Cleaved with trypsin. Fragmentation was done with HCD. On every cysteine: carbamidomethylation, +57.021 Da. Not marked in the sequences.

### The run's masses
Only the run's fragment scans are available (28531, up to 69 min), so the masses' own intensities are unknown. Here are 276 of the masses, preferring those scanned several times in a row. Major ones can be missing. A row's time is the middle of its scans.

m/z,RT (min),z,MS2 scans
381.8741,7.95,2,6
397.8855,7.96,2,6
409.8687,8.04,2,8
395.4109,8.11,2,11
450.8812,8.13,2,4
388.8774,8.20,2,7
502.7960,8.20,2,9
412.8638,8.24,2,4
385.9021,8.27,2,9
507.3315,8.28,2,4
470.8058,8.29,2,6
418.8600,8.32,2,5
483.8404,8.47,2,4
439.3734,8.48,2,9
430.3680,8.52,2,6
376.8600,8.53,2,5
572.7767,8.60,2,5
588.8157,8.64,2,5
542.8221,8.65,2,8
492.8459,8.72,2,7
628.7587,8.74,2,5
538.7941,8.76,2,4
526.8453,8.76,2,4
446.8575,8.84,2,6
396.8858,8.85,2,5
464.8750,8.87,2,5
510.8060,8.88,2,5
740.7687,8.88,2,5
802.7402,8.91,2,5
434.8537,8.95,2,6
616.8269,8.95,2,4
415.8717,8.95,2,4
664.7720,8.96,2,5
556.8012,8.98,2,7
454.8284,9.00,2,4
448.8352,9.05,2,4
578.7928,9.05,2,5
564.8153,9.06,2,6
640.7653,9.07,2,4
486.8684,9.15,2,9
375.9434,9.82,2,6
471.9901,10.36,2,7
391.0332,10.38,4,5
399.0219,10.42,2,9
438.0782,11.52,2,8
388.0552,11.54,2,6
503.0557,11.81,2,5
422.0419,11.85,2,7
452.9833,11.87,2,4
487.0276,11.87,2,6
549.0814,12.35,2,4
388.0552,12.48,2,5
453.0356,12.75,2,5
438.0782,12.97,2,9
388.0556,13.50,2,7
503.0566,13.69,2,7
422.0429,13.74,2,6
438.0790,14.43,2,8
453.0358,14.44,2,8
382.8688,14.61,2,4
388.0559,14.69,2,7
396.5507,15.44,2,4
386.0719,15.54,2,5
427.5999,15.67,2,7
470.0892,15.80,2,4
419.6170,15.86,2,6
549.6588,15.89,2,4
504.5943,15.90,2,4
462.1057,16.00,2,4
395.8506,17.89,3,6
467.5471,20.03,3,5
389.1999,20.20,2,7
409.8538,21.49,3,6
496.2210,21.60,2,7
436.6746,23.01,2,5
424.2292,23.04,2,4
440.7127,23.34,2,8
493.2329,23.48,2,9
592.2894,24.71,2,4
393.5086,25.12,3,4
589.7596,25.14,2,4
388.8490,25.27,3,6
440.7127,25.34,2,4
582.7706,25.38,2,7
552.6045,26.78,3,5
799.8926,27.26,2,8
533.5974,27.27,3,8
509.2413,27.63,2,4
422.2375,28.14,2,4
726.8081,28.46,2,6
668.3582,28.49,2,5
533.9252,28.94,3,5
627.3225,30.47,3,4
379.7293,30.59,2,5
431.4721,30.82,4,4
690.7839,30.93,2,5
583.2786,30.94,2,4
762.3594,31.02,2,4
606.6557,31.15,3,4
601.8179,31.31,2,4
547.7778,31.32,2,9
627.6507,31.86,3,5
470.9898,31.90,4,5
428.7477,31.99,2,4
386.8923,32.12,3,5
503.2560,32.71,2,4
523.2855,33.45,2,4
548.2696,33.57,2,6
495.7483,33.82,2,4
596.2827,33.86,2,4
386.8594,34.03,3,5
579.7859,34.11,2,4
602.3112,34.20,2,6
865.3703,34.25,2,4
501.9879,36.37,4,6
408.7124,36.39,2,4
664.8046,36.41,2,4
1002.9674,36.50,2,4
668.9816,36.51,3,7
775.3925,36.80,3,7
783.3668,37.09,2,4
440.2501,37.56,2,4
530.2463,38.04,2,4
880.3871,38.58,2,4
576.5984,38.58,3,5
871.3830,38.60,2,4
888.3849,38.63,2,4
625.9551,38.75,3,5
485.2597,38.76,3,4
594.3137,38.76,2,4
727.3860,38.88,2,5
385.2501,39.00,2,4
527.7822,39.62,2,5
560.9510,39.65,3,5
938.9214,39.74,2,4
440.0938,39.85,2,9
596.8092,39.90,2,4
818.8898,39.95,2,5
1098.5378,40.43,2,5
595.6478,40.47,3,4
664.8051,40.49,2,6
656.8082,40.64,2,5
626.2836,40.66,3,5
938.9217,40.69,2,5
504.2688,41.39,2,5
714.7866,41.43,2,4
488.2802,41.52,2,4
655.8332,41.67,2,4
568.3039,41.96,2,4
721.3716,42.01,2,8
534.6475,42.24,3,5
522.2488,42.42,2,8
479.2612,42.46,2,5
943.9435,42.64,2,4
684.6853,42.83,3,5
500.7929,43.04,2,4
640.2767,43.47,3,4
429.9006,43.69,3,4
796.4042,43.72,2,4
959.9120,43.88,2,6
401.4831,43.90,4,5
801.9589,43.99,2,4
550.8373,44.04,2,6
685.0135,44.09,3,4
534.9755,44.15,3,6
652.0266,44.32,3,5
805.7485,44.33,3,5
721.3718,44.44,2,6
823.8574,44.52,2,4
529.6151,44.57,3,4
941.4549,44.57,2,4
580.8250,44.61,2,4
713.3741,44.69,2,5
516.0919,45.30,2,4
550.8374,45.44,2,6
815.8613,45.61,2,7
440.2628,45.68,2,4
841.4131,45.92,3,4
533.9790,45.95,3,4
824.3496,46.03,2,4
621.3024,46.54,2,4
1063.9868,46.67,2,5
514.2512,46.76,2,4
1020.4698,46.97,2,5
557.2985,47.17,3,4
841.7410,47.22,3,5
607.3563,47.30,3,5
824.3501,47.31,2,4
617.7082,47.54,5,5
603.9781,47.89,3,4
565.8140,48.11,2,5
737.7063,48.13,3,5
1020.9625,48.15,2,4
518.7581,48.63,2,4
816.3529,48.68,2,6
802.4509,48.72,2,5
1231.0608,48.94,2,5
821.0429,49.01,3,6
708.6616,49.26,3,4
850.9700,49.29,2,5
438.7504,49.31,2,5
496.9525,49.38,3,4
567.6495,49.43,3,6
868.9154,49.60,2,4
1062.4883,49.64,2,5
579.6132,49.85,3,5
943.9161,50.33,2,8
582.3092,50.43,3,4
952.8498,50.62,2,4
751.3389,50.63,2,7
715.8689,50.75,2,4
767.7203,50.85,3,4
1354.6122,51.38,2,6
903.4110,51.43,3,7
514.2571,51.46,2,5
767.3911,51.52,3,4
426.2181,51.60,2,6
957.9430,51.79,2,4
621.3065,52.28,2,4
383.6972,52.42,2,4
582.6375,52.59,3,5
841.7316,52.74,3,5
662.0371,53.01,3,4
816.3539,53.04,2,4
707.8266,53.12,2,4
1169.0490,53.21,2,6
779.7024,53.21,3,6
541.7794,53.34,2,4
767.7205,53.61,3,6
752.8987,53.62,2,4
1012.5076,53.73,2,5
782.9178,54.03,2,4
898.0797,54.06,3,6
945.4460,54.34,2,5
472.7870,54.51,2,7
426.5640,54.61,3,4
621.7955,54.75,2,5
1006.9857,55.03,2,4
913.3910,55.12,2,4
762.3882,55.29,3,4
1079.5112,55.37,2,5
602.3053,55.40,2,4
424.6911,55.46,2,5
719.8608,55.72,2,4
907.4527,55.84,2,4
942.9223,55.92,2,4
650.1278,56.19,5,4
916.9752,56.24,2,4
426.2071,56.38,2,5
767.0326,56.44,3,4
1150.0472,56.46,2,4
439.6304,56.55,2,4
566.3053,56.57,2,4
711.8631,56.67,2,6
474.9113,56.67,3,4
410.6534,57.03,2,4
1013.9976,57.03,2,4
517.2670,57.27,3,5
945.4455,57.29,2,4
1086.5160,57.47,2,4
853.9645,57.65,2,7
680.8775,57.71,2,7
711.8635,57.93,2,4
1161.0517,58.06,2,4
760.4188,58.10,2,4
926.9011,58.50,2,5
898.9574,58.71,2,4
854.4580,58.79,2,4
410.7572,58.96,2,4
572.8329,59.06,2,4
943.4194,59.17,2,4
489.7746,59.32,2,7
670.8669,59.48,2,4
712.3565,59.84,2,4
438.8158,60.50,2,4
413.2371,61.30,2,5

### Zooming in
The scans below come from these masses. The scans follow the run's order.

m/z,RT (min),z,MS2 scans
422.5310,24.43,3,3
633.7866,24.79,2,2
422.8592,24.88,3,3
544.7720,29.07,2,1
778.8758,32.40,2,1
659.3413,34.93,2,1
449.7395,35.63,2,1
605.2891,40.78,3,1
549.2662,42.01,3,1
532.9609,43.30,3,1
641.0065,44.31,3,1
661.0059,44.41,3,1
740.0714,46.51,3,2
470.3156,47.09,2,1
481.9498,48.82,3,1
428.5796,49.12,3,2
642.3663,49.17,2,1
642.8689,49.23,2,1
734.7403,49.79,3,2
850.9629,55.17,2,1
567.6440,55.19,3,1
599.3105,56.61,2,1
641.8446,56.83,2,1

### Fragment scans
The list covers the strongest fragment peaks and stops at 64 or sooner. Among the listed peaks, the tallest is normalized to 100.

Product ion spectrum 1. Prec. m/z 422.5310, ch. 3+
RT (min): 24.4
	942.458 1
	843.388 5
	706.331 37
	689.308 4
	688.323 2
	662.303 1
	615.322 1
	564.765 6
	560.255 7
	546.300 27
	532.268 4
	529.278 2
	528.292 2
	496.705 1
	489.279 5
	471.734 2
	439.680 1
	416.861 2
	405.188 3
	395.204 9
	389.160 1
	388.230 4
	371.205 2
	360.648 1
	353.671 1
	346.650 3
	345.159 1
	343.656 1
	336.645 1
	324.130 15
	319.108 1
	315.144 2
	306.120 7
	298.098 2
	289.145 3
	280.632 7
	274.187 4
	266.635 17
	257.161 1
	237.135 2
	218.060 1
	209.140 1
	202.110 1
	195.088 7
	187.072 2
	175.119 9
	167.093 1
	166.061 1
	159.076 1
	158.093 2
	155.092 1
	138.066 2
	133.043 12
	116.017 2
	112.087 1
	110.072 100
Candidates:
1) HGEVHCGTNVR	0.99
Fragment annotation: y1 at 175.119, y2 at 274.187, y3 at 388.230, y4 at 489.279, y5 at 546.300, y6 at 706.331, y6++ at 353.671, y7 at 843.388, y8 at 942.458, y8++ at 471.734, y10++ at 564.765, b2 at 195.088, b3 at 324.130, b5 at 560.255, b5++ at 280.632, b6++ at 360.648, b7++ at 389.160, b8++ at 439.680, b9++ at 496.705, y1-NH3 at 158.093, y2-NH3 at 257.161, y3-NH3 at 371.205, y5-H2O at 528.292, y5-NH3 at 529.278, y6-H2O at 688.323, y6-NH3 at 689.308, y6-NH3++ at 345.159, b3-H2O at 306.120, b4-H2O at 405.188, a2 at 167.093, precursor-NH3+++ at 416.861, internal-GT at 159.076, internal-GE at 187.072, internal-VH-CO at 209.140, internal-CG at 218.060, internal-VH at 237.135, internal-HC at 298.098, internal-CGT at 319.108, immonium H at 110.072, immonium R-NH3 at 112.087, immonium C(cam) at 133.043

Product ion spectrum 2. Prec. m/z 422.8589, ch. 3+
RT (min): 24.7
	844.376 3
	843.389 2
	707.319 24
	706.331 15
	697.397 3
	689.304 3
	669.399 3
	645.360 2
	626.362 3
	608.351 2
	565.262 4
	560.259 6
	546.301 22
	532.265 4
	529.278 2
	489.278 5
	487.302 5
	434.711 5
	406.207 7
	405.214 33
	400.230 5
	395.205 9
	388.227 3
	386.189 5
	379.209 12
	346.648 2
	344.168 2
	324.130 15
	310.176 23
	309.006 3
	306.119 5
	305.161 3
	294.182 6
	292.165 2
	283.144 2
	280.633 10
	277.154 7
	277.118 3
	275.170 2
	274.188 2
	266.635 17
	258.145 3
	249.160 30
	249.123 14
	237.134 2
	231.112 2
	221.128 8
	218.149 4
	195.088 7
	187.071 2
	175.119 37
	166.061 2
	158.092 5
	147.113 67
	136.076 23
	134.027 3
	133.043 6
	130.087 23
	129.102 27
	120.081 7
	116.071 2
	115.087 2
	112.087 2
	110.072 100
Candidates:
1) HGEVHCGTNVR selected as M+1	0.60
2) something else	0.40
Fragment annotation: y1 at 175.119, y2 at 274.188, y3 at 388.227, y4 at 489.278, y5 at 546.301, y6 at 706.331, y7 at 843.389, b2 at 195.088, b3 at 324.130, b5 at 560.259, b5++ at 280.633, y1-NH3 at 158.092, y5-NH3 at 529.278, y6-NH3 at 689.304, b3-H2O at 306.119, a5 at 532.265, immonium H at 110.072, immonium R-NH3 at 112.087, immonium C(cam) at 133.043

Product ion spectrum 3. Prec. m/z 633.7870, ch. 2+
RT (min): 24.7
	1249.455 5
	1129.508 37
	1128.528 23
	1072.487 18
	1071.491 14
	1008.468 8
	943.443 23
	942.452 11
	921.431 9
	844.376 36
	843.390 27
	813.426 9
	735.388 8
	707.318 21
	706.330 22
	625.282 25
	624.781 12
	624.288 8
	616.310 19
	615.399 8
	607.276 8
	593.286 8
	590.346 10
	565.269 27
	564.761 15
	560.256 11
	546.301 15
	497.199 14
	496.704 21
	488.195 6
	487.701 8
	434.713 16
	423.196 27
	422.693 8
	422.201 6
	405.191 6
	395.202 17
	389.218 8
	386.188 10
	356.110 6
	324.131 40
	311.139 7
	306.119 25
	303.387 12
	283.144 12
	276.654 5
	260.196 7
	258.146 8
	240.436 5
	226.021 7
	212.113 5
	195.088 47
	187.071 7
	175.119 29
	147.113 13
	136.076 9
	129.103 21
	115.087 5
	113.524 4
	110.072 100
Relative to scan 1, this peptide measures about 0.99 Da heavier. The peaks in common include that scan's b2, b3, b5 and y1. Moved by the same mass, divided by the ion's charge: that scan's b9++ to 497.199, y3 to 389.218, y6 to 707.318, y7 to 844.376, y8 to 943.443.
Candidates:
1) HGEVHCGTN[Deamidated]VR	0.60
2) something else	0.40
Fragment annotation: y1 at 175.119, y3 at 389.218, y6 at 707.318, y7 at 844.376, y7++ at 422.693, y8 at 943.443, y9 at 1072.487, y10 at 1129.508, b2 at 195.088, b3 at 324.131, b4 at 423.196, b5 at 560.256, b9++ at 497.199, b3-H2O at 306.119, b4-H2O at 405.191, b9-H2O++ at 488.195, a4 at 395.202, precursor-H2O++ at 624.781, precursor-NH3++ at 625.282, internal-GE at 187.071, immonium H at 110.072

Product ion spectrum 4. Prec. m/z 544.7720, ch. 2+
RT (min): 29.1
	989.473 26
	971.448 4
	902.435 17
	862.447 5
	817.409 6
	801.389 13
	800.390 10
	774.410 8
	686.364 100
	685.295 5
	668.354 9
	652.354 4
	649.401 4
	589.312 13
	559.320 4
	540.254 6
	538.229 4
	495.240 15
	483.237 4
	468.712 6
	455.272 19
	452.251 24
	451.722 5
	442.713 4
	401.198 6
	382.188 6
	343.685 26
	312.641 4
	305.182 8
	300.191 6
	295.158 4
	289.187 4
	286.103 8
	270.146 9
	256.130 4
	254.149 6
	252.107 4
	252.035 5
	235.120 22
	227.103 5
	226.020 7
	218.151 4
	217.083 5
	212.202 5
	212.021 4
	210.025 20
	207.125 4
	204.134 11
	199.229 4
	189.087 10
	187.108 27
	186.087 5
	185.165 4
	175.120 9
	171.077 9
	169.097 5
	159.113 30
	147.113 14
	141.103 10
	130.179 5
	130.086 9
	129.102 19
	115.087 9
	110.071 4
Candidates:
1) VSTDPHFTGK	0.99
Fragment annotation: y1 at 147.113, y2 at 204.134, y3 at 305.182, y4 at 452.251, y5 at 589.312, y5++ at 295.158, y6 at 686.364, y6++ at 343.685, y7 at 801.389, y7++ at 401.198, y8 at 902.435, y8++ at 451.722, y9 at 989.473, y9++ at 495.240, b2 at 187.108, y1-H2O at 129.102, y1-NH3 at 130.086, y6-H2O at 668.354, y8-H2O++ at 442.713, b2-H2O at 169.097, b3-H2O at 270.146, a2 at 159.113, internal-ST-H2O at 171.077, internal-ST at 189.087, internal-PH-CO at 207.125, internal-TD at 217.083, internal-PH at 235.120, internal-PHF at 382.188, internal-PHFT at 483.237, internal-PHFTG at 540.254, immonium H at 110.071

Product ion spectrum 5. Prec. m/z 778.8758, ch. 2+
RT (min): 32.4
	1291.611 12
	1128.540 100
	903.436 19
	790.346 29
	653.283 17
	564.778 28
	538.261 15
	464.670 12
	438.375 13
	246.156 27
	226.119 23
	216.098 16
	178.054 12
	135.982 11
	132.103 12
Candidates:
1) AATNAPQLHDYEAR	0.90
Fragment annotation: y2 at 246.156, y4 at 538.261, y5 at 653.283, y6 at 790.346, y7 at 903.436, y9 at 1128.540, y9++ at 564.778, b3-H2O at 226.119, internal-TN at 216.098

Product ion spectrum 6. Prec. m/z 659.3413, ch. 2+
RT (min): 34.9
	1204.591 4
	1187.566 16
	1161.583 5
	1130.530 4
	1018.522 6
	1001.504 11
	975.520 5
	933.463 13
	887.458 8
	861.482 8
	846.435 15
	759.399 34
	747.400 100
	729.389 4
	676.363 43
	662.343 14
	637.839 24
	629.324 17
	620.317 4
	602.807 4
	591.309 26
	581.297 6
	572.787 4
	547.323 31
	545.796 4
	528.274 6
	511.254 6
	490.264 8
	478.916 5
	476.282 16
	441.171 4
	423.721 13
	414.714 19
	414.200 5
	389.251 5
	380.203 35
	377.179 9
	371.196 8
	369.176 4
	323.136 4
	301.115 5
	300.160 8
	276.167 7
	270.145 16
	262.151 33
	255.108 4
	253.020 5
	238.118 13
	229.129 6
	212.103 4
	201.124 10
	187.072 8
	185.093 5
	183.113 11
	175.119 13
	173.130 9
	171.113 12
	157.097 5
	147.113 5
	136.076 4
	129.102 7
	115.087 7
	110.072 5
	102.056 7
Candidates:
1) IGENR[Deamidated]AEASLTR	0.90
Fragment annotation: y1 at 175.119, y2 at 276.167, y3 at 389.251, y4 at 476.282, y5 at 547.323, y6 at 676.363, y7 at 747.400, y9 at 1018.522, y11 at 1204.591, b2 at 171.113, b4 at 414.200, y7-H2O at 729.389, y8-NH3 at 887.458, y9-NH3 at 1001.504, y11-NH3 at 1187.566, b7-H2O++ at 377.179, internal-GEN at 301.115, immonium E at 102.056

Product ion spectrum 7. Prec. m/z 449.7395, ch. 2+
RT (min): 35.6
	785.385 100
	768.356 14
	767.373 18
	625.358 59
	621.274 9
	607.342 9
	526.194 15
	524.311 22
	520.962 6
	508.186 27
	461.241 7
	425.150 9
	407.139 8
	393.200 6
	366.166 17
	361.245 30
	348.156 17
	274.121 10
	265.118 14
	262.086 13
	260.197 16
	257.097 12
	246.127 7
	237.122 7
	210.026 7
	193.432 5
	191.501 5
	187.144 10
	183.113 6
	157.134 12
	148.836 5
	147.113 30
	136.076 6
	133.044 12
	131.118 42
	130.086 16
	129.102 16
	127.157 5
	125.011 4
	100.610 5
Candidates:
1) ICTYTLK	0.99
Fragment annotation: y1 at 147.113, y2 at 260.197, y3 at 361.245, y4 at 524.311, y5 at 625.358, y6 at 785.385, y6++ at 393.200, b2 at 274.121, y1-H2O at 129.102, y1-NH3 at 130.086, y5-H2O at 607.342, y6-H2O at 767.373, y6-NH3 at 768.356, b5-H2O at 621.274, a2 at 246.127, internal-TY-CO at 237.122, internal-CT at 262.086, internal-TY at 265.118, internal-TYT-H2O at 348.156, internal-TYT at 366.166, internal-CTY-H2O at 407.139, internal-CTY at 425.150, internal-CTYT at 526.194, immonium C(cam) at 133.044, immonium Y at 136.076

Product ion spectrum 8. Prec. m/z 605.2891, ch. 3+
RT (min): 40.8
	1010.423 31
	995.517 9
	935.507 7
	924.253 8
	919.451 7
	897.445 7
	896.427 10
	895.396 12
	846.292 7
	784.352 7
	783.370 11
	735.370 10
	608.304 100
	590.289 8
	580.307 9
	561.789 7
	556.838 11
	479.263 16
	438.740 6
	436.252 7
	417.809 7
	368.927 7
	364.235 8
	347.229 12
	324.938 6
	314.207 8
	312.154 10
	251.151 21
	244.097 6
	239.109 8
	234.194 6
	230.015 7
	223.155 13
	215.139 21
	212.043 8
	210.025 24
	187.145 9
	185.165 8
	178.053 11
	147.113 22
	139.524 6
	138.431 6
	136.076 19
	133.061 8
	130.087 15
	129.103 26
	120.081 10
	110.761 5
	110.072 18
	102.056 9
Candidates:
1) HLIDEPVDCEMQTVK	0.99
Fragment annotation: y1 at 147.113, y3 at 347.229, y6 at 735.370, y7 at 895.396, y8 at 1010.423, b2 at 251.151, b3 at 364.235, b4 at 479.263, b5 at 608.304, b8 at 919.451, y1-H2O at 129.103, y1-NH3 at 130.087, b5-H2O at 590.289, a2 at 223.155, a5 at 580.307, internal-PVD at 312.154, immonium E at 102.056, immonium H at 110.072

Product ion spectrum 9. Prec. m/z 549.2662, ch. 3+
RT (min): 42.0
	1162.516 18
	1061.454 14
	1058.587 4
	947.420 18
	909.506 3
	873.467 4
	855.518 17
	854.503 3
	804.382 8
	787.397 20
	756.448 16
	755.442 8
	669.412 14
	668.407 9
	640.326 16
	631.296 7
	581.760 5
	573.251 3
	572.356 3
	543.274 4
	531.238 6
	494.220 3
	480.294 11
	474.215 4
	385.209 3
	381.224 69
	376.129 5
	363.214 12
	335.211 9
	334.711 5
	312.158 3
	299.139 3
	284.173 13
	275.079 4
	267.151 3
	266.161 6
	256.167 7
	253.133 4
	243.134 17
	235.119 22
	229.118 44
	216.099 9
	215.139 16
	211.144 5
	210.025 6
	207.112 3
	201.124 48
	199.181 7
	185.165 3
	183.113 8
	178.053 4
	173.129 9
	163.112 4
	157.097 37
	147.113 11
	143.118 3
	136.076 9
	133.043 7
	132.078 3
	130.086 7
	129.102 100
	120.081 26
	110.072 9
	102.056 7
Candidates:
1) GVVEVTNCFCVPHK	0.99
Fragment annotation: y1 at 147.113, y2 at 284.173, y3 at 381.224, y4 at 480.294, y5 at 640.326, y6 at 787.397, y7 at 947.420, y7++ at 474.215, y8++ at 531.238, y9 at 1162.516, y9++ at 581.760, y10++ at 631.296, b2 at 157.097, b3 at 256.167, b4 at 385.209, y1-NH3 at 130.086, y2-H2O at 266.161, y3-H2O at 363.214, y9-NH3++ at 573.251, a2 at 129.102, internal-VT-CO at 173.129, internal-VT-H2O at 183.113, internal-VT at 201.124, internal-TN at 216.099, internal-VE at 229.118, internal-PH at 235.119, internal-TNC at 376.129, internal-CVPH at 494.220, immonium E at 102.056, immonium H at 110.072, immonium F at 120.081, immonium C(cam) at 133.043

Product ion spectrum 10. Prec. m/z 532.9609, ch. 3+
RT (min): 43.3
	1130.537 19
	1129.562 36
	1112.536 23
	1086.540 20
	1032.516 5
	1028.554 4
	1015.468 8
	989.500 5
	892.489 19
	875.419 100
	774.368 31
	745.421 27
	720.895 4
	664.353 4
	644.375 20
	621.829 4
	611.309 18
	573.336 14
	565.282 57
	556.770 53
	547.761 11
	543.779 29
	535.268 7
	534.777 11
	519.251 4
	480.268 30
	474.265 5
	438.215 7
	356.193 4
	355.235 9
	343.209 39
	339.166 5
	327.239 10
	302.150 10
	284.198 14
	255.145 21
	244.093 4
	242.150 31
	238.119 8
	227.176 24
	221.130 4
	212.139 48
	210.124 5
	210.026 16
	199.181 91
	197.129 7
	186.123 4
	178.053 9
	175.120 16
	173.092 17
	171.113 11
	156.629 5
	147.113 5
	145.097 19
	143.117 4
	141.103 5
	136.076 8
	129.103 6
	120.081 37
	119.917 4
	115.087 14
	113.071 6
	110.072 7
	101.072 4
Candidates:
1) LLGALPR[Deamidated]TYMHPAR	0.90
Fragment annotation: y1 at 175.120, y3 at 343.209, y4 at 480.268, y5 at 611.309, y6 at 774.368, y7 at 875.419, y7++ at 438.215, y8 at 1032.516, y9 at 1129.562, y9++ at 565.282, y10++ at 621.829, b2 at 227.176, b3 at 284.198, b4 at 355.235, y8-NH3 at 1015.468, y9-NH3 at 1112.536, y9-NH3++ at 556.770, a2 at 199.181, a4 at 327.239, internal-LG-CO at 143.117, internal-LG at 171.113, internal-LGA at 242.150, internal-PR[Deamidated] at 255.145, internal-PR[Deamidated]T at 356.193, immonium H at 110.072, immonium Y at 136.076

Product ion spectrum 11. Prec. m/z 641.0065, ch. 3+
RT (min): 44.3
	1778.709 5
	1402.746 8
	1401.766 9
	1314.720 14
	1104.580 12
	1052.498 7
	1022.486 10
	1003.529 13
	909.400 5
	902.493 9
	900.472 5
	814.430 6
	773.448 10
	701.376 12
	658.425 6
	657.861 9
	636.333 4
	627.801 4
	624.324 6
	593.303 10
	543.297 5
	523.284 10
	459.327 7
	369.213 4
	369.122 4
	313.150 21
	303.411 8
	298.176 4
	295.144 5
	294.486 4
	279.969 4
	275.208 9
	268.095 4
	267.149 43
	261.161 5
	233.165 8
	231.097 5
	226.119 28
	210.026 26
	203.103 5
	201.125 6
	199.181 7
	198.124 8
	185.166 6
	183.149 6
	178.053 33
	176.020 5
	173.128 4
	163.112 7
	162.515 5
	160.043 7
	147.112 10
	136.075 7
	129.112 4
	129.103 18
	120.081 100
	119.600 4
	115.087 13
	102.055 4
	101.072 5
Candidates:
1) FFPQSPLTTEDAQAIKK	0.99
Fragment annotation: y1 at 147.112, y2 at 275.208, y4 at 459.327, y6 at 658.425, y7 at 773.448, y8 at 902.493, y9 at 1003.529, y10 at 1104.580, y12 at 1314.720, y12++ at 657.861, y13 at 1401.766, y13++ at 701.376, b2 at 295.144, y1-H2O at 129.103, b8-H2O at 900.472, a2 at 267.149, internal-PQ-CO at 198.124, internal-TT at 203.103, internal-PQ at 226.119, internal-TE at 231.097, internal-SPL at 298.176, internal-PQS at 313.150, internal-PQSPL at 523.284, immonium Q at 101.072, immonium E at 102.055, immonium F at 120.081

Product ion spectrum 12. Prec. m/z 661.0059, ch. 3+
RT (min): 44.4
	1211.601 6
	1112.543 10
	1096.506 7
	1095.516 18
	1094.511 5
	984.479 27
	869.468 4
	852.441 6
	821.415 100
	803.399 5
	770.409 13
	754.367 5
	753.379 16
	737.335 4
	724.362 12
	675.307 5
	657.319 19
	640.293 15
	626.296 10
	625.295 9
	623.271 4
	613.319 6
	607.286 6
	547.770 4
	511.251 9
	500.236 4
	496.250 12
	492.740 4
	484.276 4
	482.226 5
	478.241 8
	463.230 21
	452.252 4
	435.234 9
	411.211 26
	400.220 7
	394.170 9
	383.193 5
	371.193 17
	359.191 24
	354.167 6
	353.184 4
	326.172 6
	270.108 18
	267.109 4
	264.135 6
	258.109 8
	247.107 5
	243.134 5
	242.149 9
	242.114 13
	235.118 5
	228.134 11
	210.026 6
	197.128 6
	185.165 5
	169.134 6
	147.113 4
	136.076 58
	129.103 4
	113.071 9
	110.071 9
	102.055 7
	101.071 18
Candidates: not identified

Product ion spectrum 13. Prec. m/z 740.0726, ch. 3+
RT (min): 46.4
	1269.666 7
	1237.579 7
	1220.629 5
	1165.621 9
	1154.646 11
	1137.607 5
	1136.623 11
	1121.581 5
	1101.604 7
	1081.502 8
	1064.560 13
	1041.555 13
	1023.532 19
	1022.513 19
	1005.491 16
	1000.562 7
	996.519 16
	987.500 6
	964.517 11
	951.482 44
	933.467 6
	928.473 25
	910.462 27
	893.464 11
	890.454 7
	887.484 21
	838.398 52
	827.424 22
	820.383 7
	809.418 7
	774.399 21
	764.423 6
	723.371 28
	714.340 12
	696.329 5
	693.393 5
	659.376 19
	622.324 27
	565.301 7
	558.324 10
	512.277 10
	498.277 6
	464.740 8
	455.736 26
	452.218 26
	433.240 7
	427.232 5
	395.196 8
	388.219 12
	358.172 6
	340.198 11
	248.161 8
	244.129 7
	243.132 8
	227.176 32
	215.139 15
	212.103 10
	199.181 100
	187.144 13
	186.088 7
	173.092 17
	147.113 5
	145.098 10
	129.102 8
Candidates:
1) IIPNKSEGTLTIIDTGIGM[Oxidation]TK	0.99
Fragment annotation: y1 at 147.113, y2 at 248.161, y3 at 395.196, y4 at 452.218, y5 at 565.301, y6 at 622.324, y7 at 723.371, y8 at 838.398, y9 at 951.482, y10 at 1064.560, y11 at 1165.621, y19++ at 996.519, b2 at 227.176, b11 at 1154.646, y1-H2O at 129.102, y4-CH4SO at 388.219, y6-CH4SO at 558.324, y7-CH4SO at 659.376, y8-H2O at 820.383, y9-CH4SO at 887.484, y9-H2O at 933.467, y10-CH4SO at 1000.562, y15-H2O++ at 774.399, y19-CH4SO++ at 964.517, b11-H2O at 1136.623, b11-NH3 at 1137.607, a2 at 199.181, internal-TL-CO at 187.144, internal-PN at 212.103, internal-TL at 215.139, internal-PNK at 340.198, internal-PNKS at 427.232
Probable co-eluting peptide: TAANVEEAFINTAK, 2+, precursor 739.88. Ions: b2 at 173.092, b3 at 244.129, b4 at 358.172, y4 at 433.240, y6 at 693.393, y9 at 1022.513, y10 at 1121.581

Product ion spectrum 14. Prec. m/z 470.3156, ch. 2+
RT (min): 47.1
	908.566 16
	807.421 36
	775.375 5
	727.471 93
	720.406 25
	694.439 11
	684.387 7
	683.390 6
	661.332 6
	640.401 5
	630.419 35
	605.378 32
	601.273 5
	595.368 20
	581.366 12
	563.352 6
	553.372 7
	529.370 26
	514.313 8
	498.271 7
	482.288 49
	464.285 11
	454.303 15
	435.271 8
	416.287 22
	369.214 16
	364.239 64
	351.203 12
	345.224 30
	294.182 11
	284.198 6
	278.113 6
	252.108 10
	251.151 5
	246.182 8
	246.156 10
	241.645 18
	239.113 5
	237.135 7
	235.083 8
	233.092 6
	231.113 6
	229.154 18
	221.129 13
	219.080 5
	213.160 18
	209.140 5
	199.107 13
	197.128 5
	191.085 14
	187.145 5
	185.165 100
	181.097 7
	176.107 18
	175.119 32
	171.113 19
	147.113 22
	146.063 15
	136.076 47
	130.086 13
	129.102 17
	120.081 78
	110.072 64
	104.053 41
Candidates:
1) VIPTIGLVK	0.50
2) VIPTLGLVK	0.50
The I/L forms fit the peaks equally well.
Fragment annotation (best match): y1 at 147.113, y2 at 246.182, y4 at 416.287, y5 at 529.370, y6 at 630.419, y7 at 727.471, y7++ at 364.239, b2 at 213.160, b6 at 581.366, y1-H2O at 129.102, y1-NH3 at 130.086, y2-NH3 at 229.154, b6-H2O at 563.352, a2 at 185.165, a6 at 553.372, internal-IGL at 284.198, internal-PTIG at 369.214
Probable co-eluting peptide: YNYFGFK, 2+, precursor 469.72. Ions: b2 at 278.113, y2 at 294.182, y3 at 351.203, y4 at 498.271, y5 at 661.332, y6 at 775.375

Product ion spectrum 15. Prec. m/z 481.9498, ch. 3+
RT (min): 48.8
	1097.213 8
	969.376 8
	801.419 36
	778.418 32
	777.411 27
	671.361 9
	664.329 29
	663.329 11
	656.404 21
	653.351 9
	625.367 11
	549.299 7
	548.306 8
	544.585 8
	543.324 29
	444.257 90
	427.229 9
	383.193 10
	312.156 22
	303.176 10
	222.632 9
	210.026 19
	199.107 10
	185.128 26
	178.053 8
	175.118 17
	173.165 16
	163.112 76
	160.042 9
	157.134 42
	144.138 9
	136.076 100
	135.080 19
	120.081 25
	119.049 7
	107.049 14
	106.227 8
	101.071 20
Candidates:
1) LAIAQQYLVPTAR	0.99
Fragment annotation: y1 at 175.118, y4 at 444.257, y4++ at 222.632, y5 at 543.324, y6 at 656.404, b2 at 185.128, b6 at 625.367, y4-NH3 at 427.229, a2 at 157.134, internal-PT at 199.107, immonium Q at 101.071, immonium Y at 136.076

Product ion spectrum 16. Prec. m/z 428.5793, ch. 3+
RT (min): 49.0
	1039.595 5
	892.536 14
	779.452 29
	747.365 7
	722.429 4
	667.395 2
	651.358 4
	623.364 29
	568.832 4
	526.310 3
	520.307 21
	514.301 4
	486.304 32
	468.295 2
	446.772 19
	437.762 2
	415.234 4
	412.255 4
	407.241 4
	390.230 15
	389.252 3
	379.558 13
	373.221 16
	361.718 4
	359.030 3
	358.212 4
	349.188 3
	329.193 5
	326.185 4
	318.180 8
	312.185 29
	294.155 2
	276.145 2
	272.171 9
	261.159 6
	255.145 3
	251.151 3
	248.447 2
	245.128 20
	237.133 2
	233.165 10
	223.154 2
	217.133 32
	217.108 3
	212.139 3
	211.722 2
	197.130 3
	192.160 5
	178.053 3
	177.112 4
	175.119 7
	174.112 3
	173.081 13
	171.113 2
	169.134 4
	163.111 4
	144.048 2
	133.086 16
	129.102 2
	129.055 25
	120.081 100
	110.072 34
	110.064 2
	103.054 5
Candidates:
1) FPFLGVHITPR	0.95
Fragment annotation: y1 at 175.119, y2 at 272.171, y3 at 373.221, y4 at 486.304, y5 at 623.364, y5++ at 312.185, y6 at 722.429, y6++ at 361.718, y7 at 779.452, y7++ at 390.230, y8 at 892.536, y8++ at 446.772, y9 at 1039.595, y9++ at 520.307, y10++ at 568.832, y10+++ at 379.558, b2 at 245.128, y2-NH3 at 255.145, y4-H2O at 468.295, y8-H2O++ at 437.762, a2 at 217.133, internal-LG at 171.113, internal-HI-CO at 223.154, internal-FL-CO at 233.165, internal-VH at 237.133, internal-HI at 251.151, internal-FL at 261.159, internal-GVH at 294.155, internal-FLG at 318.180, internal-PFL at 358.212, internal-LGVH at 407.241, internal-PFLG at 415.234, internal-PFLGV at 514.301, internal-PFLGVH at 651.358, immonium H at 110.072, immonium F at 120.081

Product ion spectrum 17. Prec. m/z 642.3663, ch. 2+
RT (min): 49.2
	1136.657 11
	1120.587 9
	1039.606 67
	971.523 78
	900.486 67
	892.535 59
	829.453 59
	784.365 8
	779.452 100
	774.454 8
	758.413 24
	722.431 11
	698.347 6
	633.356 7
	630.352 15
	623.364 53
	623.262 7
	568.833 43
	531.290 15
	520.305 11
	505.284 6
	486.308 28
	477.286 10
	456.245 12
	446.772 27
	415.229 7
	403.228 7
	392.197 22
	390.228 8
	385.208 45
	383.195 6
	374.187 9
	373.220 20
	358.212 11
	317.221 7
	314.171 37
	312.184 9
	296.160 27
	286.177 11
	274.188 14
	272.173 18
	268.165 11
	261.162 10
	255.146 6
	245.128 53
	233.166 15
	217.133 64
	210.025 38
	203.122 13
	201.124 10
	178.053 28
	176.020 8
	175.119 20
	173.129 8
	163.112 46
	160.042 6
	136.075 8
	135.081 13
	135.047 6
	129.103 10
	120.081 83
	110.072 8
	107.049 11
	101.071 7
The same neutral mass as scan 16, in a different charge state and at about the same time. Recurring here: scan 16's y6, y7, y7++, y8, y8++, y9, y9++ and y10++.
Candidates:
1) FPFLGVHITPR	0.95
Fragment annotation: y1 at 175.119, y2 at 272.173, y3 at 373.220, y4 at 486.308, y5 at 623.364, y5++ at 312.184, y6 at 722.431, y7 at 779.452, y7++ at 390.228, y8 at 892.535, y8++ at 446.772, y9 at 1039.606, y9++ at 520.305, y10 at 1136.657, y10++ at 568.833, b2 at 245.128, b3 at 392.197, b4 at 505.284, y2-NH3 at 255.146, b3-H2O at 374.187, a2 at 217.133, a4 at 477.286, precursor-H2O++ at 633.356, internal-FL-CO at 233.166, internal-FL at 261.162, internal-PFL at 358.212, immonium H at 110.072, immonium F at 120.081

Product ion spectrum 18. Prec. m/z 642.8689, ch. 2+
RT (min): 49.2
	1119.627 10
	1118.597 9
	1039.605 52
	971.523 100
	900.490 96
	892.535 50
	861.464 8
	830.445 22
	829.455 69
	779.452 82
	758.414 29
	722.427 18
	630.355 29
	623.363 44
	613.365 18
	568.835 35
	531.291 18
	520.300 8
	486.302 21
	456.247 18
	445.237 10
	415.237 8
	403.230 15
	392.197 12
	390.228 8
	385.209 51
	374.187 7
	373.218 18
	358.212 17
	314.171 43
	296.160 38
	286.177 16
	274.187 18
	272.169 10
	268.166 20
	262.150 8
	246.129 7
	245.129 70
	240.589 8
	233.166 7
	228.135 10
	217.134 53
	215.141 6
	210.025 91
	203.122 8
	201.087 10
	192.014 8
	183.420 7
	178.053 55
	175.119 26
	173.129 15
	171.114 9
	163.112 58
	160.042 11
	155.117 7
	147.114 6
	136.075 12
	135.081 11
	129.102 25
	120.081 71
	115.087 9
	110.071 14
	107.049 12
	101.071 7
Candidates:
1) FPFLGVHITPR selected as M+1	0.80
2) FPFLGVHLTPR selected as M+1	0.15
The I/L forms fit the peaks equally well.
Fragment annotation (best match): y1 at 175.119, y2 at 272.169, y3 at 373.218, y4 at 486.302, y5 at 623.363, y6 at 722.427, y7 at 779.452, y7++ at 390.228, y8 at 892.535, y9 at 1039.605, y9++ at 520.300, y10++ at 568.835, b2 at 245.129, b3 at 392.197, y10-NH3 at 1119.627, b3-H2O at 374.187, a2 at 217.134, internal-PFL at 358.212, immonium H at 110.071, immonium F at 120.081

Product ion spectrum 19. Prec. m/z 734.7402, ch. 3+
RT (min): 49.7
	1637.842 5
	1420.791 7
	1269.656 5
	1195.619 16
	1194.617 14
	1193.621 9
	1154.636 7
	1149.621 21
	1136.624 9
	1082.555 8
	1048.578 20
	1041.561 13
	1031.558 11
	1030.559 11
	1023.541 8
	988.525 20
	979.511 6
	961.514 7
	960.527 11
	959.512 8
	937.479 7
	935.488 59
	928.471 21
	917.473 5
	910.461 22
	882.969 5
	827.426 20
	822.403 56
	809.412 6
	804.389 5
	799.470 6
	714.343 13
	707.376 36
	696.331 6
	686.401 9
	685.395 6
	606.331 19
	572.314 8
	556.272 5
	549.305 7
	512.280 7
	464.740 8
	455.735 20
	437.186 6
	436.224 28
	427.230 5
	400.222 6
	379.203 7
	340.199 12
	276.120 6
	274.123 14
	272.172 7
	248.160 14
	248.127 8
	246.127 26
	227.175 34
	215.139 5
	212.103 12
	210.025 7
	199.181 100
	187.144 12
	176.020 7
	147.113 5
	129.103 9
Relative to scan 13, this peptide measures about 16.00 Da lighter. Shared peaks include that scan's b2, b11, y1 and y2. Shifted by that mass: that scan's y3 to 379.203, y4 to 436.224, y5 to 549.305, y6 to 606.331, y7 to 707.376.
Candidates:
1) IIPNKSEGTLTIIDTGIGMTK	0.99
Fragment annotation: y1 at 147.113, y2 at 248.160, y3 at 379.203, y4 at 436.224, y5 at 549.305, y6 at 606.331, y7 at 707.376, y8 at 822.403, y9 at 935.488, y10 at 1048.578, y11 at 1149.621, y14 at 1420.791, y17++ at 882.969, y19++ at 988.525, b2 at 227.175, b11 at 1154.636, y1-H2O at 129.103, y8-H2O at 804.389, y9-H2O at 917.473, y10-H2O at 1030.559, y10-NH3 at 1031.558, y19-H2O++ at 979.511, b11-H2O at 1136.624, a2 at 199.181, internal-TL-CO at 187.144, internal-PN at 212.103, internal-TL at 215.139, internal-PNK at 340.199, internal-PNKS at 427.230, internal-PNKSE at 556.272

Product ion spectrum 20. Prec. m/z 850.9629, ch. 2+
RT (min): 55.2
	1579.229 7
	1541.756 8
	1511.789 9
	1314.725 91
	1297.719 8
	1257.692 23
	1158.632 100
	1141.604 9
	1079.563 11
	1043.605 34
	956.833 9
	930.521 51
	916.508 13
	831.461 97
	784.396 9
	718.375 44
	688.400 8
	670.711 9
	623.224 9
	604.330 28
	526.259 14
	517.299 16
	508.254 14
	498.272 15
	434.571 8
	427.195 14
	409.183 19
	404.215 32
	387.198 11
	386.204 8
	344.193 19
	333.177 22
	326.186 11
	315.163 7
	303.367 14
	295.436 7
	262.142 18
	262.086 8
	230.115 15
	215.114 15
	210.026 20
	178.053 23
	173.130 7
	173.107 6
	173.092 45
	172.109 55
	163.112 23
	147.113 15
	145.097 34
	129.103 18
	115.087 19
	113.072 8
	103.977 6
Candidates:
1) TAGR[Deamidated]GVDLVLNSLAADK	0.90
Fragment annotation: y1 at 147.113, y2 at 262.142, y3 at 333.177, y4 at 404.215, y5 at 517.299, y6 at 604.330, y7 at 718.375, y8 at 831.461, y9 at 930.521, y10 at 1043.605, y11 at 1158.632, y12 at 1257.692, y13 at 1314.725, b2 at 173.092, b3 at 230.115, b4 at 387.198, b8++ at 386.204, b13 at 1297.719, y1-H2O at 129.103, y3-H2O at 315.163, y11-NH3 at 1141.604, y15-NH3 at 1511.789, b5-NH3 at 427.195, b6-NH3 at 526.259, a2 at 145.097, internal-GR[Deamidated] at 215.114

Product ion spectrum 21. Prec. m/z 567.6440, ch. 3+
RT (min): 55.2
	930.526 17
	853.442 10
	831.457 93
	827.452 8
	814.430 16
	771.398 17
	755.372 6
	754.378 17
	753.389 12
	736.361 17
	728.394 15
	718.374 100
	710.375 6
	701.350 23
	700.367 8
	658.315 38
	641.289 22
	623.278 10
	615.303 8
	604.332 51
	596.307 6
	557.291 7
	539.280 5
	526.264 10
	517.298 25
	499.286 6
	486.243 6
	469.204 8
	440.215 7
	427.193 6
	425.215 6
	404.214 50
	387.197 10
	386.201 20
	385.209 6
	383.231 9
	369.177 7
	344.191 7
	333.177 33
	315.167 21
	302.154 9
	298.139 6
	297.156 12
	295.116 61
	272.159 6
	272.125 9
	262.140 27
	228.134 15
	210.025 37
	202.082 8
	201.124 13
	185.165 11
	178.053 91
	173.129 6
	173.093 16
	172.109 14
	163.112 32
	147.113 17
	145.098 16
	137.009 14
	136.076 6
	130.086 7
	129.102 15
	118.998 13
Same neutral mass as scan 20, in a different charge state and at about the same time. The peaks in common include scan 20's y2, y3, y4, y5, y6, y7, y8 and y9.
Candidates:
1) TAGR[Deamidated]GVDLVLNSLAADK	0.90
Fragment annotation: y1 at 147.113, y2 at 262.140, y3 at 333.177, y4 at 404.214, y5 at 517.298, y6 at 604.332, y7 at 718.374, y8 at 831.457, y9 at 930.526, b2 at 173.093, b4 at 387.197, b7 at 658.315, b8 at 771.398, b8++ at 386.201, y1-H2O at 129.102, y1-NH3 at 130.086, y3-H2O at 315.167, y5-H2O at 499.286, y7-H2O at 700.367, y7-NH3 at 701.350, y8-NH3 at 814.430, b5-NH3 at 427.193, b6-NH3 at 526.264, b7-NH3 at 641.289, b8-H2O at 753.389, b8-NH3 at 754.378, b9-NH3 at 853.442, a2 at 145.098, internal-SL-CO at 173.129, internal-SL at 201.124, internal-NS at 202.082, internal-LN at 228.134, internal-GVD at 272.125, internal-SLA at 272.159, internal-GVDL at 385.209

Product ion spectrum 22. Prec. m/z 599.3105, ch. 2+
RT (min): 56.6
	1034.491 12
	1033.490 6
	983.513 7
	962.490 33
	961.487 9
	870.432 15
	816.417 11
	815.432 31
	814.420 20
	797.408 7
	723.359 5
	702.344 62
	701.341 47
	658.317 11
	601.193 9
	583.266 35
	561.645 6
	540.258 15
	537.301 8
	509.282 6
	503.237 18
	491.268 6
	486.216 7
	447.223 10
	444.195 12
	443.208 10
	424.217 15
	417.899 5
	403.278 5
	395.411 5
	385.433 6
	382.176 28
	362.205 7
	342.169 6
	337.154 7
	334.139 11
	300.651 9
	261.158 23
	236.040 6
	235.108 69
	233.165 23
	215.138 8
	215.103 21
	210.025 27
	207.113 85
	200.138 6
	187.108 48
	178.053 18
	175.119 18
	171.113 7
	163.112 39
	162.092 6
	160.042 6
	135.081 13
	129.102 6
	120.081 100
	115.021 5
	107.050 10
Candidates:
1) DVIFDALYNK	0.99
Fragment annotation: y2 at 261.158, y3 at 424.217, y4 at 537.301, y6 at 723.359, y7 at 870.432, y8 at 983.513, b2 at 215.103, y1-H2O at 129.102, b9-H2O at 1033.490, b9-NH3 at 1034.491, a2 at 187.108, internal-FDA at 334.139, internal-IFDA at 447.223, immonium F at 120.081

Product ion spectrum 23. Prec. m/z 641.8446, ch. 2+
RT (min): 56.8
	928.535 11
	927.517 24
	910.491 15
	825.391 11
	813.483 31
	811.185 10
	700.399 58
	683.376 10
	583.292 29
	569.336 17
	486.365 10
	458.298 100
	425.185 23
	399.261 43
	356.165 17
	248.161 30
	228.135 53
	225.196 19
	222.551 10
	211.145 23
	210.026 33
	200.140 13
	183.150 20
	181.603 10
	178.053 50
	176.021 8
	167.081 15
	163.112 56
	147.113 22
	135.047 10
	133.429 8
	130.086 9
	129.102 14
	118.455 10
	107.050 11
Candidates:
1) [Gln->pyro-Glu]-QMLNLNQPLTK	0.99
Fragment annotation: y1 at 147.113, y2 at 248.161, y4 at 458.298, y6 at 700.399, y7 at 813.483, y8 at 927.517, b3 at 356.165, b5 at 583.292, b7 at 825.391, y1-H2O at 129.102, y1-NH3 at 130.086, y5-NH3 at 569.336, y6-NH3 at 683.376, y8-NH3 at 910.491, internal-PL-CO at 183.150, internal-LN-CO at 200.140, internal-PL at 211.145, internal-LN at 228.135

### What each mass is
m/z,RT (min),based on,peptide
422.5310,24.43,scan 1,HGEVHCGTNVR
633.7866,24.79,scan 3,HGEVHCGTN[Deamidated]VR (uncertain)
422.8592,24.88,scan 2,HGEVHCGTNVR selected as M+1 (uncertain)
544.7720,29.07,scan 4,VSTDPHFTGK
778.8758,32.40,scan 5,AATNAPQLHDYEAR
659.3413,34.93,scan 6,IGENR[Deamidated]AEASLTR
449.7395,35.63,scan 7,ICTYTLK
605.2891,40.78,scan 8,HLIDEPVDCEMQTVK
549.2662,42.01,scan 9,GVVEVTNCFCVPHK
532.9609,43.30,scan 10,LLGALPR[Deamidated]TYMHPAR
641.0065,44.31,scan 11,FFPQSPLTTEDAQAIKK
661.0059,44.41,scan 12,unlabelled
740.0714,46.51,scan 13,IIPNKSEGTLTIIDTGIGM[Oxidation]TK
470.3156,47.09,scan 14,VIPTIGLVK (I or L uncertain)
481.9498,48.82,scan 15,LAIAQQYLVPTAR
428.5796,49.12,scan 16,FPFLGVHITPR
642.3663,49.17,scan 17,FPFLGVHITPR
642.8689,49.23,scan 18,FPFLGVHITPR selected as M+1 (I or L uncertain)
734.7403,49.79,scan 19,IIPNKSEGTLTIIDTGIGMTK
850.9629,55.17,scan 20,TAGR[Deamidated]GVDLVLNSLAADK
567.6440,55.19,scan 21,TAGR[Deamidated]GVDLVLNSLAADK
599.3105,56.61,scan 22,DVIFDALYNK
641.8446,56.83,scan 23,[Gln->pyro-Glu]-QMLNLNQPLTK